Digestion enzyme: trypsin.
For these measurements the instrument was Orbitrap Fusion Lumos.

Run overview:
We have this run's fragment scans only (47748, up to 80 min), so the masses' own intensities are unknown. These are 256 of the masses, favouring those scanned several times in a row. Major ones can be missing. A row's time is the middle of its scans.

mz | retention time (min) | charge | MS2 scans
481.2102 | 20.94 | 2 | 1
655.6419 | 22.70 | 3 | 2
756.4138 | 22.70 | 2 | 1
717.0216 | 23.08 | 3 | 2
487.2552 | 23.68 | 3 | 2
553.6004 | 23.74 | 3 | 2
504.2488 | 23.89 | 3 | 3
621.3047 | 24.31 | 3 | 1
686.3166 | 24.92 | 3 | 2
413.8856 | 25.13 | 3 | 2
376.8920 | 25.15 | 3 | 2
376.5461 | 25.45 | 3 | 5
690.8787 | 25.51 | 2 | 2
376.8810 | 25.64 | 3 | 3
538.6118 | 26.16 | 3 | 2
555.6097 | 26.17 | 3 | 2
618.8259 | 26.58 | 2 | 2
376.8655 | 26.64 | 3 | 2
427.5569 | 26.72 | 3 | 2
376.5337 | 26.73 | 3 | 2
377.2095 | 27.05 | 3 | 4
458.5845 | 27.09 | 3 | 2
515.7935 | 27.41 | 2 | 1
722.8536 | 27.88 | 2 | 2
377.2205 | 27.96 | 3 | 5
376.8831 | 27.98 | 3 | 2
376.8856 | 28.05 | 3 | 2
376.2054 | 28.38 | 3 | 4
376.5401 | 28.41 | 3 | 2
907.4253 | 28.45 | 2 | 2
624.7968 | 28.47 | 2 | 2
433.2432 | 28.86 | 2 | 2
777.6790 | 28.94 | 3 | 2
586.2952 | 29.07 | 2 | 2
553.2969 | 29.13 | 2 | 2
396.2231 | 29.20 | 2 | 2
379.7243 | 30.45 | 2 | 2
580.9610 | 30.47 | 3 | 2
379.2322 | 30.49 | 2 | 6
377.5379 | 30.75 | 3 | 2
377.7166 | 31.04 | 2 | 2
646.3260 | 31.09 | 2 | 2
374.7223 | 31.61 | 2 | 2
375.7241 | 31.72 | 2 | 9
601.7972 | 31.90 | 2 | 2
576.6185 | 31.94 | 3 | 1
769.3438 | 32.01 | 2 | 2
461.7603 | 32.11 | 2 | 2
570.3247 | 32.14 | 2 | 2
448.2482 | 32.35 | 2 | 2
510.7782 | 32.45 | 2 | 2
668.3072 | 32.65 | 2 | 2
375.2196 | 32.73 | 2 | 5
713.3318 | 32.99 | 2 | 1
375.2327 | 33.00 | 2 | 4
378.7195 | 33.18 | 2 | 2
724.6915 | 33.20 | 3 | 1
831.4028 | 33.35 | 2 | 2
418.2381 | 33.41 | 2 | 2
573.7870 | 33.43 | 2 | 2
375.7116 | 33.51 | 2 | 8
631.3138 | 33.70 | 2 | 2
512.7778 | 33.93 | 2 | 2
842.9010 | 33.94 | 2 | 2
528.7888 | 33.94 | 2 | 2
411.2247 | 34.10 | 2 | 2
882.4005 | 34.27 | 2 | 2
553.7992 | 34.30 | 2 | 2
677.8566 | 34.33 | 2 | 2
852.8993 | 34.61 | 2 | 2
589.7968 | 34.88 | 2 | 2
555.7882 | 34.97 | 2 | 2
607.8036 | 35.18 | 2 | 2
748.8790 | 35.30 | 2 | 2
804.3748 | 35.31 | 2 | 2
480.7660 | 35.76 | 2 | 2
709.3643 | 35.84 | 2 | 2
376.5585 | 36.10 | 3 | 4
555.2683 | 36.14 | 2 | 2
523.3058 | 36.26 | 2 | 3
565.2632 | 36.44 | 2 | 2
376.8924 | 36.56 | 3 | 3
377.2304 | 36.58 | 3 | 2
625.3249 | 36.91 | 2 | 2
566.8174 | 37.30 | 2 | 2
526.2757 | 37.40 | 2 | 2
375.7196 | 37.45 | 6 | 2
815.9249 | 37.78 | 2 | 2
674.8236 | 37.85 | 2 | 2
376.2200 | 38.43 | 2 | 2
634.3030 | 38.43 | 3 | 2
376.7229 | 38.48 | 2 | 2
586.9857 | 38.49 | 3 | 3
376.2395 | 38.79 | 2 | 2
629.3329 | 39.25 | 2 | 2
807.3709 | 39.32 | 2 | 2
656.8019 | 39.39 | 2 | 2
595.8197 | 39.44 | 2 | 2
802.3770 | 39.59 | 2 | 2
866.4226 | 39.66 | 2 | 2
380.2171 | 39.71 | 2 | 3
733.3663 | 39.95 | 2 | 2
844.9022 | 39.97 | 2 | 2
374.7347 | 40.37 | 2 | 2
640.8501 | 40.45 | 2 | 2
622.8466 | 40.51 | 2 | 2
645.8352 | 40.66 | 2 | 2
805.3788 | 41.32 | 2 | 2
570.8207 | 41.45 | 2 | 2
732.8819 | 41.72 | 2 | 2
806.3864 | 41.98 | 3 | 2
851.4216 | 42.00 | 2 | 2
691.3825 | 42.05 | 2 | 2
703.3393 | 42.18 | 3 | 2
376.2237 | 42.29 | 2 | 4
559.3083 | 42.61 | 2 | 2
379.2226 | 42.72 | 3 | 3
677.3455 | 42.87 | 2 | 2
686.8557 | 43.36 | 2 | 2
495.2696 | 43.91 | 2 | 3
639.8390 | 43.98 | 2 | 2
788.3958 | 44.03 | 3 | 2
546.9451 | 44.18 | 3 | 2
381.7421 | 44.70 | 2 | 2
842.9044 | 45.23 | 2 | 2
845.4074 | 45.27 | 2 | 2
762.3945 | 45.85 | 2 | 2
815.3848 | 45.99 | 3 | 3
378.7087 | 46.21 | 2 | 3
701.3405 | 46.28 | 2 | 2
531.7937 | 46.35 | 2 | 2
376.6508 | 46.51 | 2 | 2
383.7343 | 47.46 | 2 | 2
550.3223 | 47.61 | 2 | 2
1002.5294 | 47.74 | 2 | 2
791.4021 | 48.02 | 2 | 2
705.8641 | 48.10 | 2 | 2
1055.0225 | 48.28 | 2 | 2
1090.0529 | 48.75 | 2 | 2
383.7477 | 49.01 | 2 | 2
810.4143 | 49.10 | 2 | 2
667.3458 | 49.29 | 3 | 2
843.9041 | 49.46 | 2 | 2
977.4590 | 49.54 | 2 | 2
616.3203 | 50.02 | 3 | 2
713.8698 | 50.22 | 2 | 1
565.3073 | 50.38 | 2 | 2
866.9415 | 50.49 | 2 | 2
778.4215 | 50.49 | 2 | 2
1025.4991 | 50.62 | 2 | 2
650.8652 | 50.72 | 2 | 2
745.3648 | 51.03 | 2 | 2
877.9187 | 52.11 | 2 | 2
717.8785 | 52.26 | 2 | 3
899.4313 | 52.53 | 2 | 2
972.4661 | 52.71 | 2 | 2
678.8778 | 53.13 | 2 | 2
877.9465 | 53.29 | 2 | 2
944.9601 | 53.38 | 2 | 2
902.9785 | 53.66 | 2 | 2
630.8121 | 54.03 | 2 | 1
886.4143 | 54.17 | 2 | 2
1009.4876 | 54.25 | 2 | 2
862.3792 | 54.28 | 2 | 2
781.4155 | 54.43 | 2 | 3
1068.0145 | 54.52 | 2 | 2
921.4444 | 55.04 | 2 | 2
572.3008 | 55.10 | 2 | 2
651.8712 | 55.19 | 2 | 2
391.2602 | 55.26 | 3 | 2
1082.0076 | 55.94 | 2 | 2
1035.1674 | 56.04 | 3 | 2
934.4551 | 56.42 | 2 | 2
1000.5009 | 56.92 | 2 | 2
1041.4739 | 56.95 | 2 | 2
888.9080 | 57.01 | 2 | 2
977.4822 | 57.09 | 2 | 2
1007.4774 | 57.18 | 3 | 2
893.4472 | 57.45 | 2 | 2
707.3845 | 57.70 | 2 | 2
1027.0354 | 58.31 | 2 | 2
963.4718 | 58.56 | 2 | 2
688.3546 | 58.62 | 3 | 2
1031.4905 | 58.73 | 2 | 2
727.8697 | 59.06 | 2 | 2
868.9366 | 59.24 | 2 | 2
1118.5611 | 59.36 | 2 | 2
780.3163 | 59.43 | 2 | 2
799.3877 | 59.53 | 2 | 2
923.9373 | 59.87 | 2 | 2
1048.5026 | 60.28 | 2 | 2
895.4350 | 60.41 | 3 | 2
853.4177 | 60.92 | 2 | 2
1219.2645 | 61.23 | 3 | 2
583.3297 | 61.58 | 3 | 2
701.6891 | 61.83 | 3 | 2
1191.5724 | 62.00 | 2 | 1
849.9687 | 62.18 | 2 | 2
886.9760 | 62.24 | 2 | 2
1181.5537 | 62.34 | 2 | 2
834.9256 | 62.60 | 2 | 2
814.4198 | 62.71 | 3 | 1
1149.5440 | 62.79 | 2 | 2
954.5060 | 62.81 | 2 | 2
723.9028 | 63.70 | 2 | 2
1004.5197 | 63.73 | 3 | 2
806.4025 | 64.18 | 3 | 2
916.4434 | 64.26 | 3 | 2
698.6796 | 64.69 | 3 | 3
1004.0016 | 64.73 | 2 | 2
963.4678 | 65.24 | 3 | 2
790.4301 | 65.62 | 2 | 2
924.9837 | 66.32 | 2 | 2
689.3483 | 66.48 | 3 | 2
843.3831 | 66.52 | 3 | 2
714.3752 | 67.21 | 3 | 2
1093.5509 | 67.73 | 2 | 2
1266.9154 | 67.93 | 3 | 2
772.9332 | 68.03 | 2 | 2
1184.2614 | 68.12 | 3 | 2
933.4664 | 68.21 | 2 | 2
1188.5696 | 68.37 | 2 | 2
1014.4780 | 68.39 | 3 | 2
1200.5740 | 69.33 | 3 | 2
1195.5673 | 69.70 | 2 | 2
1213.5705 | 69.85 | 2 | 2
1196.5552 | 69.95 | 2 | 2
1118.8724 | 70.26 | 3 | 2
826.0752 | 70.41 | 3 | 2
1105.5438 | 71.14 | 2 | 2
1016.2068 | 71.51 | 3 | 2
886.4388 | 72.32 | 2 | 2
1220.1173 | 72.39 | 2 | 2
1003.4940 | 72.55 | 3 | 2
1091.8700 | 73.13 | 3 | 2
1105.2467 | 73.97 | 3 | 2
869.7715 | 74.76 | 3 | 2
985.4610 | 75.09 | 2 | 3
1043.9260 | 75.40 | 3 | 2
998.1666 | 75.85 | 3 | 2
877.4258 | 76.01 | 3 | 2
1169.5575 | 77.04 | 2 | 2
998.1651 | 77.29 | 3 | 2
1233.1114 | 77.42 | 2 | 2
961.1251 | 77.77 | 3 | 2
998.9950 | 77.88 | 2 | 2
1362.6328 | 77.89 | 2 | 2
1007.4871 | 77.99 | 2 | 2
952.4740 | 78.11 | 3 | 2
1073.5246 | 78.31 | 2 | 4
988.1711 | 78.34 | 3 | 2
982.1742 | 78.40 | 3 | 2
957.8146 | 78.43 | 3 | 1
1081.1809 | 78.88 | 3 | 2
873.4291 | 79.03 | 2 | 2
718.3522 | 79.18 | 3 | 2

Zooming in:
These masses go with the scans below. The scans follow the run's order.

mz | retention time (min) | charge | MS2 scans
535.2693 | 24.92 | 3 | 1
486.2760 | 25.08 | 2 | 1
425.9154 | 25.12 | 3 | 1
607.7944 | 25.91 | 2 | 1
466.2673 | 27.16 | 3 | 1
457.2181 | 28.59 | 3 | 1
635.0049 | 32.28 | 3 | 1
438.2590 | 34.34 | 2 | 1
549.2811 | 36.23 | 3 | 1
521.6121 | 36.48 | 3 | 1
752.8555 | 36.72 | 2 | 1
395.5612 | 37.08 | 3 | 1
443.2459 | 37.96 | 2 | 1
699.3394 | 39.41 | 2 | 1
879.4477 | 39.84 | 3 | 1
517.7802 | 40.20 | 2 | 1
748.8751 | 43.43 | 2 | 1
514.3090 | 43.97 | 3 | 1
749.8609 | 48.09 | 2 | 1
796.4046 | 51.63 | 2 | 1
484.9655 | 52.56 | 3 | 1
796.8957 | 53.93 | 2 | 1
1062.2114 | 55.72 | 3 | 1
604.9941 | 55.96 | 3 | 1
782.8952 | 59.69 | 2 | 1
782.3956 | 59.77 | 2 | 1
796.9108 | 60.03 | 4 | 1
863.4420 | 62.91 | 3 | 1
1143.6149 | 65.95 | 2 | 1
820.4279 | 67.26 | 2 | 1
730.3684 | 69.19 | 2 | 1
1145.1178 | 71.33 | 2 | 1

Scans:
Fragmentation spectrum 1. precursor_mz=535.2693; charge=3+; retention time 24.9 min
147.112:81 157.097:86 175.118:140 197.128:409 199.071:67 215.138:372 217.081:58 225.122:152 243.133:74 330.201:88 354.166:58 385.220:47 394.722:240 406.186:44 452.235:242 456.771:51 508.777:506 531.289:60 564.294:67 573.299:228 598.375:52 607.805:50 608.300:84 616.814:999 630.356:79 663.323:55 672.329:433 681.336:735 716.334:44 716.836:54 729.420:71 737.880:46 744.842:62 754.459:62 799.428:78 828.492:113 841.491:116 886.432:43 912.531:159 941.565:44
Proposed sequence: ELESELDEER(+14.02)KGR
How sure: less likely, 35%
Could also be: ELESELDEE(+14.02)RKGR [less likely, 30%]; ELESELDEERK(+14.02)GR [less likely, 20%]; ELESELDE(+14.02)ERKGR [less likely, 5%]
Explained peaks (first sequence):
175.12 y1
199.07 internal-ES-H2O
215.14 a2
217.08 internal-ES
225.12 b2-H2O
243.13 b2
330.20 y5^2+
354.17 b3-H2O
394.72 y6^2+
452.24 y7^2+
508.78 y8^2+
564.29 y9-H2O^2+
573.30 y9^2+
607.81 y10-H2O^2+
608.30 y10-NH3^2+
616.81 y10^2+
672.33 y11-H2O^2+
681.34 y11^2+
737.88 y12^2+
886.43 y7-NH3

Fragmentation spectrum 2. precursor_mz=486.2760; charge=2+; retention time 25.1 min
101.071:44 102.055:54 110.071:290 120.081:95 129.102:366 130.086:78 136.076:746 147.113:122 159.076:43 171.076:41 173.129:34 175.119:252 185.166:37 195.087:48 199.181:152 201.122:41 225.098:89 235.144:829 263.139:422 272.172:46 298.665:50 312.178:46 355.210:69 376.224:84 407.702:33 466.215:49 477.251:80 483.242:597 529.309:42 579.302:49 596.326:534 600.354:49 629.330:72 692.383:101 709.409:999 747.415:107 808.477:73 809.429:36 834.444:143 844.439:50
Proposed sequence: YVIIGNHR
How sure: less likely, 25%
Could also be: YVILGNHR [less likely, 25%]; YVLIGNHR [less likely, 25%]; YVLLGNHR [less likely, 25%]
Explained peaks (first sequence):
110.07 immonium H
136.08 immonium Y
175.12 y1
235.14 a2
263.14 b2
298.67 y5^2+
312.18 y2
355.21 y6^2+
376.22 b3
466.22 y4-NH3
483.24 y4
579.30 y5-NH3
596.33 y5
692.38 y6-NH3
709.41 y6
808.48 y7

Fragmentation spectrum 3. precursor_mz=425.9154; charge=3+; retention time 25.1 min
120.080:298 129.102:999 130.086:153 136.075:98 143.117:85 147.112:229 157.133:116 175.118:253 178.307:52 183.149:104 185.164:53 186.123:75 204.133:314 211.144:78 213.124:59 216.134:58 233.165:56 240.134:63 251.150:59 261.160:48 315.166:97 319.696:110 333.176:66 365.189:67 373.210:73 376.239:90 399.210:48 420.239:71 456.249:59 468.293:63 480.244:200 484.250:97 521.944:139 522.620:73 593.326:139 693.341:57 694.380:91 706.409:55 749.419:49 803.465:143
Proposed sequence: KESKPLIFEGK
How sure: almost certain, 99%
Explained peaks:
120.08 immonium F
129.10 y1-H2O
130.09 y1-NH3
147.11 y1
186.12 y2-H2O
204.13 y2
240.13 b2-H2O
315.17 y3-H2O
333.18 y3
420.24 prec-NH3^3+
480.24 y4
593.33 y5
706.41 y6
803.47 y7

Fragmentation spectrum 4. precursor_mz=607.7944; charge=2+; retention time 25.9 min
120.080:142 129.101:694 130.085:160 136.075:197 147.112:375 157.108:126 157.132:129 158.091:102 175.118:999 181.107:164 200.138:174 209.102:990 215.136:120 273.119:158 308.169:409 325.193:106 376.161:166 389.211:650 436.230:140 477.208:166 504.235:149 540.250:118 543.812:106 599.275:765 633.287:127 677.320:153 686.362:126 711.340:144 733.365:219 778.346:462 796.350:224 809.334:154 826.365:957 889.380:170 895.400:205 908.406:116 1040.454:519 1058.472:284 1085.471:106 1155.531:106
Proposed sequence: RYVYEDVDR
How sure: almost certain, 99%
Explained peaks:
136.08 immonium Y
157.11 y1-H2O
158.09 y1-NH3
175.12 y1
273.12 y2-NH3
389.21 y3
504.24 y4
599.28 prec-NH3^2+
633.29 y5
711.34 b5
796.35 y6
809.33 b6-NH3
826.37 b6
895.40 y7
908.41 b7-NH3
1040.45 b8
1058.47 y8

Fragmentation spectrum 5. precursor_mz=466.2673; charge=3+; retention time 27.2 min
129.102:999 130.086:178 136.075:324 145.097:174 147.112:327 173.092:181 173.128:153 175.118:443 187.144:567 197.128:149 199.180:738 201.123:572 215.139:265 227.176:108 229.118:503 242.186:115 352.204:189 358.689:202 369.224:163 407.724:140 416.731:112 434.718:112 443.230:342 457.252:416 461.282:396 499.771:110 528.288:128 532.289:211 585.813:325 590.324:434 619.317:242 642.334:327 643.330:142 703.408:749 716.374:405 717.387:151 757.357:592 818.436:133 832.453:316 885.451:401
Proposed sequence: LITAIKDNAPGQR
How sure: almost certain, 99%
Explained peaks:
175.12 y1
199.18 a2
227.18 b2
434.72 y8-NH3^2+
443.23 y8^2+
457.25 y4
499.77 y9^2+
528.29 y5
585.81 y11^2+
642.33 y6
757.36 y7
885.45 y8

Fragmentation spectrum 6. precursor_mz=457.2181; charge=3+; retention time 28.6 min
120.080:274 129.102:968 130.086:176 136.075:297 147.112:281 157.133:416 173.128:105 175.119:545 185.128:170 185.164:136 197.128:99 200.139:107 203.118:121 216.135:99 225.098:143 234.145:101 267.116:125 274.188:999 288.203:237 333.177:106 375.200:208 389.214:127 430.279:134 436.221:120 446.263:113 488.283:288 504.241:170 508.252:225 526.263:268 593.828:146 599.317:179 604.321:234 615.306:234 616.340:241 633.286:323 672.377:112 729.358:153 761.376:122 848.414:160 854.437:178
Proposed sequence: M(+15.99)FNLSKEDDVR
How sure: almost certain, 99%
Explained peaks:
120.08 immonium F
175.12 y1
267.12 a2
274.19 y2
375.20 internal-FNL
389.21 y3
504.24 y4
633.29 y5
761.38 y6
848.41 y7

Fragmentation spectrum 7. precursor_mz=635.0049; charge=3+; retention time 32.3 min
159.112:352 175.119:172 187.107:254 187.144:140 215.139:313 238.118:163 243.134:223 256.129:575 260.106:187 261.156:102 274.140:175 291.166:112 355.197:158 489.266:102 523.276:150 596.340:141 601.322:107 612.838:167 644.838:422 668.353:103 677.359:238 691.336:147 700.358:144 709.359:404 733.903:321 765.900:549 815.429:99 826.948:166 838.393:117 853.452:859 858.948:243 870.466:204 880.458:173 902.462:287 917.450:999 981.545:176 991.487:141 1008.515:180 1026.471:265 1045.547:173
Proposed sequence: MR(+14.02)ALESLFSMIHQGIR
How sure: less likely, 35%
Explained peaks:
175.12 y1
601.32 y10^2+
644.84 y11^2+
700.36 y12-H2O^2+
709.36 y12^2+
765.90 y13^2+
815.43 b7

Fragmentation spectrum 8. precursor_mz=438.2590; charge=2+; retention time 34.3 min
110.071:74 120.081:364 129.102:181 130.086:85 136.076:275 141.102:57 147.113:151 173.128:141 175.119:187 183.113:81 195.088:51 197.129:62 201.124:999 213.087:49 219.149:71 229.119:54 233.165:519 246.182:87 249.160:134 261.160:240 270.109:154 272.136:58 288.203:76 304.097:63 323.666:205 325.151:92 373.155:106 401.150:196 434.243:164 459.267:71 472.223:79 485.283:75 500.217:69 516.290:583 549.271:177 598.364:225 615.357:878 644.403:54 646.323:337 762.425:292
Proposed sequence: LFVGGLNR
How sure: about even, 50%
Could also be: IFVGGLNR [about even, 50%]
Explained peaks (first sequence):
120.08 immonium F
175.12 y1
233.17 a2
261.16 b2
272.14 y2-NH3
459.27 y4
516.29 y5
615.36 y6
762.43 y7

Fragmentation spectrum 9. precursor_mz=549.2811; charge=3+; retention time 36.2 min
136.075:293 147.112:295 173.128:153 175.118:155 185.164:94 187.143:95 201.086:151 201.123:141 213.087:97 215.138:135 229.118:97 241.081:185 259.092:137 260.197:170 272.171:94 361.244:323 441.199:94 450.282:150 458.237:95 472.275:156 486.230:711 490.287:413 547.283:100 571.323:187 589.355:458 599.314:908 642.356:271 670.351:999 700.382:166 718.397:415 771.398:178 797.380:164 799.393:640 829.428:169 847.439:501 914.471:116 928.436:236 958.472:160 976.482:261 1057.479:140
Proposed sequence: LAED(+14.02)RAETARQESR
How sure: less likely, 20%
Could also be: DVLRSFM(+15.99)DGFTTLK [less likely, 10%]; LAEDR(+14.02)AETARQESR [less likely, 10%]; LAE(+14.02)DRAETARQESR [less likely, 10%]
Explained peaks (first sequence):
175.12 y1
458.24 internal-RAET
486.23 internal-AED(+14.02)R
571.32 a5
599.31 b5
642.36 a6
670.35 b6
771.40 a7
799.39 b7
829.43 y7-H2O
847.44 y7
958.47 y8-H2O
976.48 y8

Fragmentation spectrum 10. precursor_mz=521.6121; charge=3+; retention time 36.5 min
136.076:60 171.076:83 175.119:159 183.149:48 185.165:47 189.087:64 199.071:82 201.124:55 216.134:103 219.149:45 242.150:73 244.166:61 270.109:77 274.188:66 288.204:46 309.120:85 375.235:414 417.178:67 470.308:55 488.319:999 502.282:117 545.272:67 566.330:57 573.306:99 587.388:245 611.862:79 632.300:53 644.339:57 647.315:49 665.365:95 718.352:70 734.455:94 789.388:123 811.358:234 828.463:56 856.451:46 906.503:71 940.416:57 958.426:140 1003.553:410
Proposed sequence: ESQSKPGDFVLTVR
How sure: almost certain, 99%
Explained peaks:
175.12 y1
189.09 a2
199.07 b2-H2O
201.12 internal-TV
216.13 internal-SK
270.11 internal-PGD
274.19 y2
375.24 y3
417.18 internal-PGDF
470.31 y4-H2O
488.32 y4
502.28 y9^2+
566.33 y10^2+
587.39 y5
665.37 y12-NH3^2+
734.46 y6
811.36 b8-H2O
906.50 y8
958.43 b9-H2O
1003.55 y9

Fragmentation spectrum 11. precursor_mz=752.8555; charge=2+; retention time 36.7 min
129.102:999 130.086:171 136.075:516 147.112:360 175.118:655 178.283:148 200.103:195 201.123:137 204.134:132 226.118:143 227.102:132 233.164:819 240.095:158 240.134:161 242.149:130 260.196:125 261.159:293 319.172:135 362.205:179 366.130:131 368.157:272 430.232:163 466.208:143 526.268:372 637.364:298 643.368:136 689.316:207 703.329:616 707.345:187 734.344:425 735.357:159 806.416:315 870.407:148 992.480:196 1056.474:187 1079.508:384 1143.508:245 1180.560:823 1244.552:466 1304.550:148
Proposed sequence: FITSGEYIQM(+15.99)SGR
How sure: more likely than not, 80%
Explained peaks:
136.08 immonium Y
175.12 y1
233.16 a2
261.16 b2
319.17 y3
362.21 b3
466.21 y4
707.35 y6
806.42 y7-CH4SO
870.41 y7
992.48 y9-CH4SO
1056.47 y9
1079.51 y10-CH4SO
1143.51 y10
1180.56 y11-CH4SO
1244.55 y11

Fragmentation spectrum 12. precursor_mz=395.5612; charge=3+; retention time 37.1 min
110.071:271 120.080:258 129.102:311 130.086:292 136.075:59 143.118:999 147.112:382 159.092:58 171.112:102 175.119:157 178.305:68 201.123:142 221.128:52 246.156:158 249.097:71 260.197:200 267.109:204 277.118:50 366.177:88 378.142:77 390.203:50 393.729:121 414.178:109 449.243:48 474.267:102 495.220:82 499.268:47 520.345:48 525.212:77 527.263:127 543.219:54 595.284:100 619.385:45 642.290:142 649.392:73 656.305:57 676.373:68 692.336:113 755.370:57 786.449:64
Proposed sequence: GIVEHEFIIK
How sure: almost certain, 99%
Explained peaks:
110.07 immonium H
120.08 immonium F
129.10 y1-H2O
130.09 y1-NH3
143.12 a2
147.11 y1
171.11 b2
249.10 internal-EH-H2O
260.20 y2
267.11 internal-EH
277.12 internal-EF
366.18 internal-VEH
390.20 internal-EFI
393.73 y6^2+
414.18 internal-HEF
449.24 y7-H2O^2+
495.22 internal-VEHE
499.27 y8-NH3^2+
520.35 y4
527.26 internal-HEFI
543.22 internal-EHEF
649.39 y5
786.45 y6

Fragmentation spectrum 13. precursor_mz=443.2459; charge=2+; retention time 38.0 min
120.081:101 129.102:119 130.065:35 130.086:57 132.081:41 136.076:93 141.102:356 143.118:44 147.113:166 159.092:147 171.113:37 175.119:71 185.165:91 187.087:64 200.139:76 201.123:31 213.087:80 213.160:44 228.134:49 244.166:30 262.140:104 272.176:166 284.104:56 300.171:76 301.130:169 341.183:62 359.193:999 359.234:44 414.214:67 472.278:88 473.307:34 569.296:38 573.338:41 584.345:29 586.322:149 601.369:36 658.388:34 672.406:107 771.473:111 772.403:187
Proposed sequence: LWNIPDK
How sure: highly likely, 90%
Explained peaks:
129.10 y1-H2O
130.09 y1-NH3
147.11 y1
159.09 immonium W
200.14 internal-NI-CO
213.09 internal-PD
228.13 internal-NI
262.14 y2
272.18 a2
300.17 b2
301.13 internal-WN
341.18 y3-H2O
359.19 y3
414.21 b3
472.28 y4
569.30 y5-NH3
586.32 y5
772.40 y6

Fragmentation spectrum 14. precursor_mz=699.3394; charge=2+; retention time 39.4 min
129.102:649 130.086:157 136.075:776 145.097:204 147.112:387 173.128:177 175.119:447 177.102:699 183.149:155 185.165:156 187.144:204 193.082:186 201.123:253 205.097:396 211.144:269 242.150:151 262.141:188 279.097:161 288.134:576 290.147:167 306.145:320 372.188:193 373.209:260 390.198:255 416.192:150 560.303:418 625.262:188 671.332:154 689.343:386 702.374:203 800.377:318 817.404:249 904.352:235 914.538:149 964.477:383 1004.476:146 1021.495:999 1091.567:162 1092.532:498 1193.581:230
Proposed sequence: unassigned

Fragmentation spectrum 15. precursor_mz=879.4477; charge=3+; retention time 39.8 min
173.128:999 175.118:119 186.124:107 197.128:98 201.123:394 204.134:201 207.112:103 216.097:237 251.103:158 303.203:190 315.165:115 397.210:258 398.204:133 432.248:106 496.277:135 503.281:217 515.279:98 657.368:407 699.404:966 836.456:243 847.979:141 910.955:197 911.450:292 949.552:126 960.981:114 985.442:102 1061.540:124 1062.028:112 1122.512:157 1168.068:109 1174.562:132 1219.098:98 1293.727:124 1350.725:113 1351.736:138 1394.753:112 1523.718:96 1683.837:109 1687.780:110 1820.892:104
Proposed sequence: SITNVAMVHC(+57.02)ETSTGVIHPVAEVGK
How sure: almost certain, 99%
Explained peaks:
173.13 a2
186.12 y2-H2O
197.13 internal-PV
201.12 b2
204.13 y2
216.10 internal-TN
303.20 y3
315.17 internal-TNV
397.21 internal-PVAE
398.20 b4-H2O
432.25 y4
496.28 internal-PVAEV
503.28 y5
515.28 b5
699.40 y7
836.46 y8
910.96 y17^2+
911.45 y17^2+ 13C
949.55 y9
1061.54 y20^2+
1168.07 y22^2+
1293.73 y13
1394.75 y14
1683.84 y16
1687.78 b16
1820.89 y17

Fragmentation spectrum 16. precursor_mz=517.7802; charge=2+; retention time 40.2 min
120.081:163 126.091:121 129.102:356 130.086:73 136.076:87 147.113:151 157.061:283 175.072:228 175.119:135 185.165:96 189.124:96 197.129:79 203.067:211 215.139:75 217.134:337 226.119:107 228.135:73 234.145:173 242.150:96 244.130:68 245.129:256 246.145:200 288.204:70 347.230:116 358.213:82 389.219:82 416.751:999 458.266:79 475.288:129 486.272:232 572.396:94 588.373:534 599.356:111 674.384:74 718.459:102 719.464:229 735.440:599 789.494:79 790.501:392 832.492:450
Proposed sequence: SDPFLQLSK
How sure: almost certain, 99%
Explained peaks:
120.08 immonium F
129.10 y1-H2O
130.09 y1-NH3
147.11 y1
175.07 a2
203.07 b2
217.13 internal-PF-CO
234.15 y2
242.15 internal-LQ
245.13 internal-PF
347.23 y3
358.21 internal-PFL
389.22 internal-FLQ
416.75 y7^2+
458.27 y4-NH3
475.29 y4
486.27 internal-PFLQ
588.37 y5
599.36 internal-PFLQL
735.44 y6
832.49 y7

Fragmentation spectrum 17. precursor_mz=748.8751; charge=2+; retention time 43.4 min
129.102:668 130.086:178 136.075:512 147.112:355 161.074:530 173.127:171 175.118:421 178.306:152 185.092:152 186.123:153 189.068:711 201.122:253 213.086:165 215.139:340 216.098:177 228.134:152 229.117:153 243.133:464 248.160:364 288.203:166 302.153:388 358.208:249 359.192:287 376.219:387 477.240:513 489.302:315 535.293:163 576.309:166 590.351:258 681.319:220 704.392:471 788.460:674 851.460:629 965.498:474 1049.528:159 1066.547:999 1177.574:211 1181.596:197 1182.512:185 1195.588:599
Proposed sequence: GMLETNFNTLQTK
How sure: almost certain, 99%
Explained peaks:
129.10 y1-H2O
130.09 y1-NH3
147.11 y1
161.07 a2
189.07 b2
215.14 internal-TL
216.10 internal-TN
243.13 internal-LE
248.16 y2
302.15 b3
358.21 y3-H2O
359.19 y3-NH3
376.22 y3
489.30 y4
590.35 y5
704.39 y6
851.46 y7
965.50 y8
1049.53 y9-NH3
1066.55 y9
1177.57 y10-H2O
1195.59 y10

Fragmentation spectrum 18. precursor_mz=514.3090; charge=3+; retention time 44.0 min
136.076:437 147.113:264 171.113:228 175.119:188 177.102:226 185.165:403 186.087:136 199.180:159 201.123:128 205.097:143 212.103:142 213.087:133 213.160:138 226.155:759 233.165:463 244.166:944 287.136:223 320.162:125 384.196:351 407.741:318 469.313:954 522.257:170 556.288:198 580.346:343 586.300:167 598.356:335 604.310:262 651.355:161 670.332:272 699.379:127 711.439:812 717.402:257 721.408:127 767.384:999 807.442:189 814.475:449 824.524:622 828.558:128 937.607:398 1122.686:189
Proposed sequence: IGFTGQLLIEPKPK
How sure: almost certain, 99%
Explained peaks:
147.11 y1
171.11 b2
177.10 internal-GF-CO
186.09 internal-GQ
205.10 internal-GF
226.16 y2-H2O
244.17 y2
287.14 internal-TGQ
469.31 y4
580.35 y5-H2O
586.30 b6-H2O
598.36 y5
604.31 b6
699.38 b7-H2O
711.44 y6
824.52 y7
937.61 y8
1122.69 y10

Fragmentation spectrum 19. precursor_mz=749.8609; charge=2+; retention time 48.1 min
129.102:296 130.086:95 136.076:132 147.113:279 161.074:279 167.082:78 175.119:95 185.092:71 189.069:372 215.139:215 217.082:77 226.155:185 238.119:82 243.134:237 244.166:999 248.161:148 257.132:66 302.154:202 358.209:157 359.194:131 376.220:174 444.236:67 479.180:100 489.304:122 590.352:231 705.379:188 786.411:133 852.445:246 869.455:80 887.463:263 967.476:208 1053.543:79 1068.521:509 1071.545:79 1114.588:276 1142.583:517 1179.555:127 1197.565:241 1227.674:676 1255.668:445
Against scan 17, this peptide measures about 1.97 Da heavier. The peaks in common include scan 17's b2, b3, y1, y2, y3, y4 and y5. Shifted by that mass: scan 17's y8 to 967.48, y9 to 1068.52, y10 to 1197.57.
Proposed sequence: GMLETN(+0.98)FN(+0.98)TLQTK
How sure: almost certain, 99%
Explained peaks:
129.10 y1-H2O
130.09 y1-NH3
147.11 y1
161.07 a2
189.07 b2
215.14 internal-TL
217.08 internal-TN(+0.98)
243.13 internal-LE
248.16 y2
302.15 b3
358.21 y3-H2O
359.19 y3-NH3
376.22 y3
479.18 internal-TN(+0.98)FN(+0.98)
489.30 y4
590.35 y5
705.38 y6
852.45 y7
967.48 y8
1068.52 y9
1179.56 y10-H2O
1197.57 y10

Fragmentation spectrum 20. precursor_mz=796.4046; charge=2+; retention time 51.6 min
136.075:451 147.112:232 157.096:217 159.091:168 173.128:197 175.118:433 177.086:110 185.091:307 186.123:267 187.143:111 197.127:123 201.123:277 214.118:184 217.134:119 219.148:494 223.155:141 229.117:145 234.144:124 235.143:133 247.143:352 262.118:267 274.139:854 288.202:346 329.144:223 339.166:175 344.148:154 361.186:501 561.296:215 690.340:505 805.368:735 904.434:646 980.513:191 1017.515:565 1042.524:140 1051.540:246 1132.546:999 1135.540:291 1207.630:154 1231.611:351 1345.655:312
Proposed sequence: VFNVDLVDESGEIR
How sure: almost certain, 99%
Explained peaks:
175.12 y1
186.12 internal-NV-CO
201.12 internal-DL-CO
214.12 internal-NV
219.15 a2
229.12 internal-DL
247.14 b2
262.12 internal-FN
288.20 y2
329.14 internal-NVD
361.19 b3
561.30 y5
690.34 y6
805.37 y7
904.43 y8
1017.52 y9
1132.55 y10
1231.61 y11
1345.66 y12

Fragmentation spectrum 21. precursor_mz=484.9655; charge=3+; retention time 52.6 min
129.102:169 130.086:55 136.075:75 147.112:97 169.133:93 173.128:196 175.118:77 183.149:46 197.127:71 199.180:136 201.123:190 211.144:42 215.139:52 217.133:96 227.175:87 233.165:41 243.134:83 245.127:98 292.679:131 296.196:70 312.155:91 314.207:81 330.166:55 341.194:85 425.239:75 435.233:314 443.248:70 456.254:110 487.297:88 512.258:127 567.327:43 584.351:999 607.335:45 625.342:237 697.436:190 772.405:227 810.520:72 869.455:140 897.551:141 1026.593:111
Proposed sequence: ISLLESLLPSRPK
How sure: almost certain, 99%
Explained peaks:
129.10 y1-H2O
130.09 y1-NH3
147.11 y1
173.13 a2
183.15 internal-LP-CO
199.18 internal-LL-CO
201.12 b2
211.14 internal-LP
215.14 internal-LE-CO
227.18 internal-LL
243.13 internal-LE
292.68 y5^2+
296.20 b3-H2O
312.16 internal-LES-H2O
314.21 b3
330.17 internal-LES
341.19 internal-PSR
443.25 internal-SLLE
487.30 y4
567.33 y5-NH3
584.35 y5
697.44 y6
810.52 y7
897.55 y8
1026.59 y9

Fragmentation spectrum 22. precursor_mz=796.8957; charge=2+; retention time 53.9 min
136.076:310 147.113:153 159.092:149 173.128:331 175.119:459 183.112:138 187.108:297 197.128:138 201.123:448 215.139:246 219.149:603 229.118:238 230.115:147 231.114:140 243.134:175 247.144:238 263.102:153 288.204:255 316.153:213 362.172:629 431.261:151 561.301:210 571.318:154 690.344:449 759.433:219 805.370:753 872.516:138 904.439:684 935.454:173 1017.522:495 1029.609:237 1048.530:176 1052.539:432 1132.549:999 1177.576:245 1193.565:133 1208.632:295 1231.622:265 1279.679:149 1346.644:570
Relative to scan 20, this peptide measures about 0.98 Da heavier. Shared peaks include scan 20's y2, y5, y6, y7, y8, y9, y10 and y11. Shifted by that mass: scan 20's b3 to 362.17, y12 to 1346.64.
Proposed sequence: VFN(+0.98)VDLVDESGEIR
How sure: almost certain, 99%
Explained peaks:
175.12 y1
201.12 internal-DL-CO
215.14 internal-EI-CO
219.15 a2
229.12 internal-DL
243.13 internal-EI
247.14 b2
263.10 internal-FN(+0.98)
288.20 y2
362.17 b3
561.30 y5
690.34 y6
805.37 y7
904.44 y8
1017.52 y9
1132.55 y10
1231.62 y11
1346.64 y12

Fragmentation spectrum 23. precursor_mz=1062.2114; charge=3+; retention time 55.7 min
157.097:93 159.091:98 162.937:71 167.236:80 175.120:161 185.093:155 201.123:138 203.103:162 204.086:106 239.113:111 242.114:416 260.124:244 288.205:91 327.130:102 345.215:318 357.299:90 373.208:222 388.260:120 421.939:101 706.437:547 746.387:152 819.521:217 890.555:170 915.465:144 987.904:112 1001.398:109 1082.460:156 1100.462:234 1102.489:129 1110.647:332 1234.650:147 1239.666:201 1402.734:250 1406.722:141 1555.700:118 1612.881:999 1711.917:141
Proposed sequence: TTGIVMDSGDGVTHTVPIYEGYALPHAILR isolated at M+1
How sure: highly likely, 85%
Explained peaks:
157.10 internal-GV
175.12 y1
185.09 b2-H2O
201.12 internal-VT
203.10 b2
239.11 internal-TH
242.11 b3-H2O
260.12 b3
288.21 y2
345.22 y6-NH3^2+
373.21 b4
706.44 y6
819.52 y7
890.56 y8
1110.65 y10
1239.67 y11
1402.73 y12
1612.88 y14

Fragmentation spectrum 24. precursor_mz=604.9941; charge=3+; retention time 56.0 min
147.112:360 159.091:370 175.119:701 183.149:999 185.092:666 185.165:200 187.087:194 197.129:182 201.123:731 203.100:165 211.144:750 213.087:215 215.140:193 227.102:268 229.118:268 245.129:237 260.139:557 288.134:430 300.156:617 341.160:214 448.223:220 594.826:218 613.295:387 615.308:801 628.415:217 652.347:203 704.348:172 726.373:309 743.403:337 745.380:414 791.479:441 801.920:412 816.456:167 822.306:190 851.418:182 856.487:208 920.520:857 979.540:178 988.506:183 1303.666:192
Proposed sequence: PLIWDFGQLKPDVER
How sure: almost certain, 99%
Explained peaks:
159.09 immonium W
175.12 y1
183.15 a2
185.09 internal-PD-CO
201.12 internal-VE-CO
211.14 b2
213.09 internal-PD
229.12 internal-VE
594.83 y10^2+
615.31 y5
726.37 y6-NH3
743.40 y6
745.38 y12^2+
801.92 y13^2+
856.49 y7
1303.67 y11

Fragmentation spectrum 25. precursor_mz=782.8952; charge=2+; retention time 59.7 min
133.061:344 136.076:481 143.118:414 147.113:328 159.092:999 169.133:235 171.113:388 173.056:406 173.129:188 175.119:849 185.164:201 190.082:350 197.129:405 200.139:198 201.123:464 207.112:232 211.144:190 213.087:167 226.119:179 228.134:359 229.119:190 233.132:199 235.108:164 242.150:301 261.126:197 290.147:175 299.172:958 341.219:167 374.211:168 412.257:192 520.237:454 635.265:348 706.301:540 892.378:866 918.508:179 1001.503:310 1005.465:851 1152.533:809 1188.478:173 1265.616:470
Proposed sequence: AVQLFLWADTEDR isolated at M+1
How sure: almost certain, 99%
Explained peaks:
143.12 a2
159.09 immonium W
171.11 b2
175.12 y1
200.14 internal-VQ-CO
228.13 internal-VQ
242.15 internal-QL
290.15 y2
299.17 b3
341.22 internal-VQL
412.26 b4
520.24 y4
635.27 y5
706.30 y6
892.38 y7
1005.47 y8
1152.53 y9
1265.62 y10

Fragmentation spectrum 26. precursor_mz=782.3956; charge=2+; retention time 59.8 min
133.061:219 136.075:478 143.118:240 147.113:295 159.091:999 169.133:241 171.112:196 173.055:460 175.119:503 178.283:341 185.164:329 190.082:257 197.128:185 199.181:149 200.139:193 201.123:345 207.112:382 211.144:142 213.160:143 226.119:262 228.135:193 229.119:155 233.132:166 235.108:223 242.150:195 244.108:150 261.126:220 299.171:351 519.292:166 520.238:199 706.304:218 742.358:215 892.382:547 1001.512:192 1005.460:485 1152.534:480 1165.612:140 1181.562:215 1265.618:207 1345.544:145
Proposed sequence: AVQLFLWADTEDR
How sure: almost certain, 99%
Explained peaks:
143.12 a2
159.09 immonium W
171.11 b2
175.12 y1
299.17 b3
520.24 y4
706.30 y6
892.38 y7
1005.46 y8
1152.53 y9
1265.62 y10

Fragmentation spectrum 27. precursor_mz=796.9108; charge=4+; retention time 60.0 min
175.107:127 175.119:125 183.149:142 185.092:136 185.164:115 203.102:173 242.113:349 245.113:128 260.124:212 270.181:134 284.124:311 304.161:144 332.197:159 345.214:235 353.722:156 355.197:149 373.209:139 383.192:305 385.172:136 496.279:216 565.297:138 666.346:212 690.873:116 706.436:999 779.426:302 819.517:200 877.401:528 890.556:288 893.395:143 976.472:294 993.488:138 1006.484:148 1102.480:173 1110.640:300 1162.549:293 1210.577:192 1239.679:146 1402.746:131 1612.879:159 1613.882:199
Proposed sequence: TTGIVMDSGDGVTHTVPIYEGYALPHAILR isolated at M+1
How sure: highly likely, 90%
Explained peaks:
175.11 a2
175.12 y1
185.09 b2-H2O
203.10 b2
242.11 b3-H2O
260.12 b3
270.18 internal-GIV
345.21 a4
353.72 y6^2+
355.20 b4-H2O
373.21 b4
706.44 y6
819.52 y7
890.56 y8
1110.64 y10
1239.68 y11
1402.75 y12
1612.88 y14
1613.88 y14 13C

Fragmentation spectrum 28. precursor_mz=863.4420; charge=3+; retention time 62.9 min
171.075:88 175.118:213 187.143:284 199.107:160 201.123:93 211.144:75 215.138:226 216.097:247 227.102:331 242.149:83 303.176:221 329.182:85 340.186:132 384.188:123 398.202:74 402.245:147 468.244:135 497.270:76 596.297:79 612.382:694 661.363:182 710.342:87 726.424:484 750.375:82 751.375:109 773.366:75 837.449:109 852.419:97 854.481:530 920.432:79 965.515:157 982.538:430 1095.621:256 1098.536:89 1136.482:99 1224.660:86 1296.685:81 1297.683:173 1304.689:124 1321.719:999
Proposed sequence: SGSLSVEEFMSLPELQQNPLVQR
How sure: highly likely, 90%
Explained peaks:
175.12 y1
199.11 internal-PE-CO
201.12 internal-SL
211.14 internal-LP
227.10 internal-PE
242.15 internal-LQ
303.18 y2
340.19 internal-LPE
402.25 y3
468.24 internal-PELQ
596.30 internal-PELQQ
612.38 y5
661.36 y11^2+
710.34 internal-PELQQN
726.42 y6
837.45 y7-NH3
854.48 y7
965.52 y8-NH3
982.54 y8
1095.62 y9
1136.48 b11-H2O
1224.66 y10
1304.69 y11-NH3
1321.72 y11

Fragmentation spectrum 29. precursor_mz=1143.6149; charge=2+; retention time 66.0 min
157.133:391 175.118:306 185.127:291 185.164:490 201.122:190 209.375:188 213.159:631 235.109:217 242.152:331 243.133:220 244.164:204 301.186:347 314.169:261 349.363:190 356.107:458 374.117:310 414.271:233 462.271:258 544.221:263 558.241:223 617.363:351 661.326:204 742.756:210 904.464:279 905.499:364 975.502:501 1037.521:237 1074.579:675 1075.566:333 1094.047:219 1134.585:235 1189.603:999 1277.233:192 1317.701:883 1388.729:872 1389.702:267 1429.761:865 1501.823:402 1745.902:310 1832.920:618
Proposed sequence: VLIQSDELAKDVASAESLLER
How sure: almost certain, 99%
Explained peaks:
157.13 internal-LA-CO
175.12 y1
185.13 internal-LA
185.16 a2
201.12 internal-SL
213.16 b2
242.15 internal-IQ
243.13 internal-EL
314.17 internal-ELA
617.36 y5
904.46 y8
975.50 y9
1037.52 y19^2+
1074.58 y10
1134.59 prec-H2O^2+
1189.60 y11
1317.70 y12
1388.73 y13
1501.82 y14
1745.90 y16
1832.92 y17

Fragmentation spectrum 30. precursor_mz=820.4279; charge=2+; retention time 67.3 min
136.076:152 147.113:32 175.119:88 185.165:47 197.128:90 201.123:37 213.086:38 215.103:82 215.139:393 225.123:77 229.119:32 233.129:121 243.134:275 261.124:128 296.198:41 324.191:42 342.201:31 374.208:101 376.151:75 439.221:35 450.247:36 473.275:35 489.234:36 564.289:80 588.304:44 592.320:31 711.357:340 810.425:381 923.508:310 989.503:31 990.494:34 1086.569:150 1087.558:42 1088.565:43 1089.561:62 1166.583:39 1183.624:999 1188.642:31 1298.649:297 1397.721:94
Proposed sequence: ELVDPYLVFNFAGR
How sure: almost certain, 99%
Explained peaks:
136.08 immonium Y
175.12 y1
213.09 internal-DP
215.10 internal-VD
215.14 a2
225.12 b2-H2O
233.13 internal-PY-CO
243.13 b2
261.12 internal-PY
324.19 b3-H2O
342.20 b3
374.21 internal-PYL
376.15 internal-DPY
439.22 b4-H2O
450.25 y4
473.28 internal-PYLV
489.23 internal-DPYL
564.29 y5
592.32 y10^2+
711.36 y6
810.43 y7
923.51 y8
1086.57 y9
1183.62 y10
1298.65 y11
1397.72 y12

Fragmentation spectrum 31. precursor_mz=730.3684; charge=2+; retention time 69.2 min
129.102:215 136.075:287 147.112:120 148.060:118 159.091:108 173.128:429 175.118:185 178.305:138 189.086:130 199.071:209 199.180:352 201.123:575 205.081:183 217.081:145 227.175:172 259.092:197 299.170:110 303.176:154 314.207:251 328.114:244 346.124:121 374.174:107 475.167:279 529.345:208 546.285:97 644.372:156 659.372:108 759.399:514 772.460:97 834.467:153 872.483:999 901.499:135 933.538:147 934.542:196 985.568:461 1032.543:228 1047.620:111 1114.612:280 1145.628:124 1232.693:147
Proposed sequence: ESEEILVESTPAR
How sure: highly likely, 95%
Explained peaks:
175.12 y1
189.09 a2
199.07 b2-H2O
217.08 b2
328.11 b3-H2O
346.12 b3
475.17 b4
759.40 y7
872.48 y8
985.57 y9
1114.61 y10

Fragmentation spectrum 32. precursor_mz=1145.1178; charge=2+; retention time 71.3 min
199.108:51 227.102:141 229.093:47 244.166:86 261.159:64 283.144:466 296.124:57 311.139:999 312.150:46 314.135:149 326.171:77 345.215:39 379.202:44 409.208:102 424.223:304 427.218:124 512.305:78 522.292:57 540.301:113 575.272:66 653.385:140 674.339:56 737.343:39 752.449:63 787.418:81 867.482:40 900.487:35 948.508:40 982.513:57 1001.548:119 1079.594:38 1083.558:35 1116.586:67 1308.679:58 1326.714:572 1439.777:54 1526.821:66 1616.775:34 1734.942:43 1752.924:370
Proposed sequence: YFILPESLPLDTLLVDDTPK
How sure: almost certain, 99%
Explained peaks:
199.11 internal-TP
227.10 internal-PE
244.17 y2
261.16 internal-FI
283.14 a2
296.12 internal-PES-H2O
311.14 b2
314.14 internal-PES
326.17 internal-PLD
345.22 y3
424.22 b3
427.22 internal-LPES
540.30 internal-PLDTL
575.27 y5
653.39 internal-PLDTLL
674.34 y6
787.42 y7
900.49 y8
1001.55 y9
1116.59 y10
1308.68 y12-H2O
1326.71 y12
1439.78 y13
1526.82 y14
1734.94 y16-H2O
1752.92 y16

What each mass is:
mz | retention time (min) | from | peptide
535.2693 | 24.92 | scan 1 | ELESELDEER(+14.02)KGR (site uncertain)
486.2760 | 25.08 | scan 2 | YVIIGNHR (I or L uncertain)
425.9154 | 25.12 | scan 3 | KESKPLIFEGK
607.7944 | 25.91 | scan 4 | RYVYEDVDR
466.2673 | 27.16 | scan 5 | LITAIKDNAPGQR
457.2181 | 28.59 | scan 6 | M(+15.99)FNLSKEDDVR
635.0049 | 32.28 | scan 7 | MR(+14.02)ALESLFSMIHQGIR (only a guess)
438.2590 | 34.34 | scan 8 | LFVGGLNR (I or L uncertain)
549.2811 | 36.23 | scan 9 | LAED(+14.02)RAETARQESR (only a guess)
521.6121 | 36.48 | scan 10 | ESQSKPGDFVLTVR
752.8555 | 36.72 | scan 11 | FITSGEYIQM(+15.99)SGR (uncertain)
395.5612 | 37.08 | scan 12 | GIVEHEFIIK
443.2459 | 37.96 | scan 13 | LWNIPDK
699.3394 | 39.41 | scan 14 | unknown
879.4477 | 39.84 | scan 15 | SITNVAMVHC(+57.02)ETSTGVIHPVAEVGK
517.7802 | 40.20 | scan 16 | SDPFLQLSK
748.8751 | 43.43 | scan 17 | GMLETNFNTLQTK
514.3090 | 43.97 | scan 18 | IGFTGQLLIEPKPK
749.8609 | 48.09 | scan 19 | GMLETN(+0.98)FN(+0.98)TLQTK
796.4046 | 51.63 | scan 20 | VFNVDLVDESGEIR
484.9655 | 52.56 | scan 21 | ISLLESLLPSRPK
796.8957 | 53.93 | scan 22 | VFN(+0.98)VDLVDESGEIR
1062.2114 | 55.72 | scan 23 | TTGIVMDSGDGVTHTVPIYEGYALPHAILR isolated at M+1
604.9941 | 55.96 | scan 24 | PLIWDFGQLKPDVER
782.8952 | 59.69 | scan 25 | AVQLFLWADTEDR isolated at M+1
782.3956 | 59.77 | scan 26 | AVQLFLWADTEDR
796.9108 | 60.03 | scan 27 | TTGIVMDSGDGVTHTVPIYEGYALPHAILR isolated at M+1
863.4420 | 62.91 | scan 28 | SGSLSVEEFMSLPELQQNPLVQR
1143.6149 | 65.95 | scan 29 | VLIQSDELAKDVASAESLLER
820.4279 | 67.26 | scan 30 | ELVDPYLVFNFAGR
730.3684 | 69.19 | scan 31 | ESEEILVESTPAR
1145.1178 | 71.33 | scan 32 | YFILPESLPLDTLLVDDTPK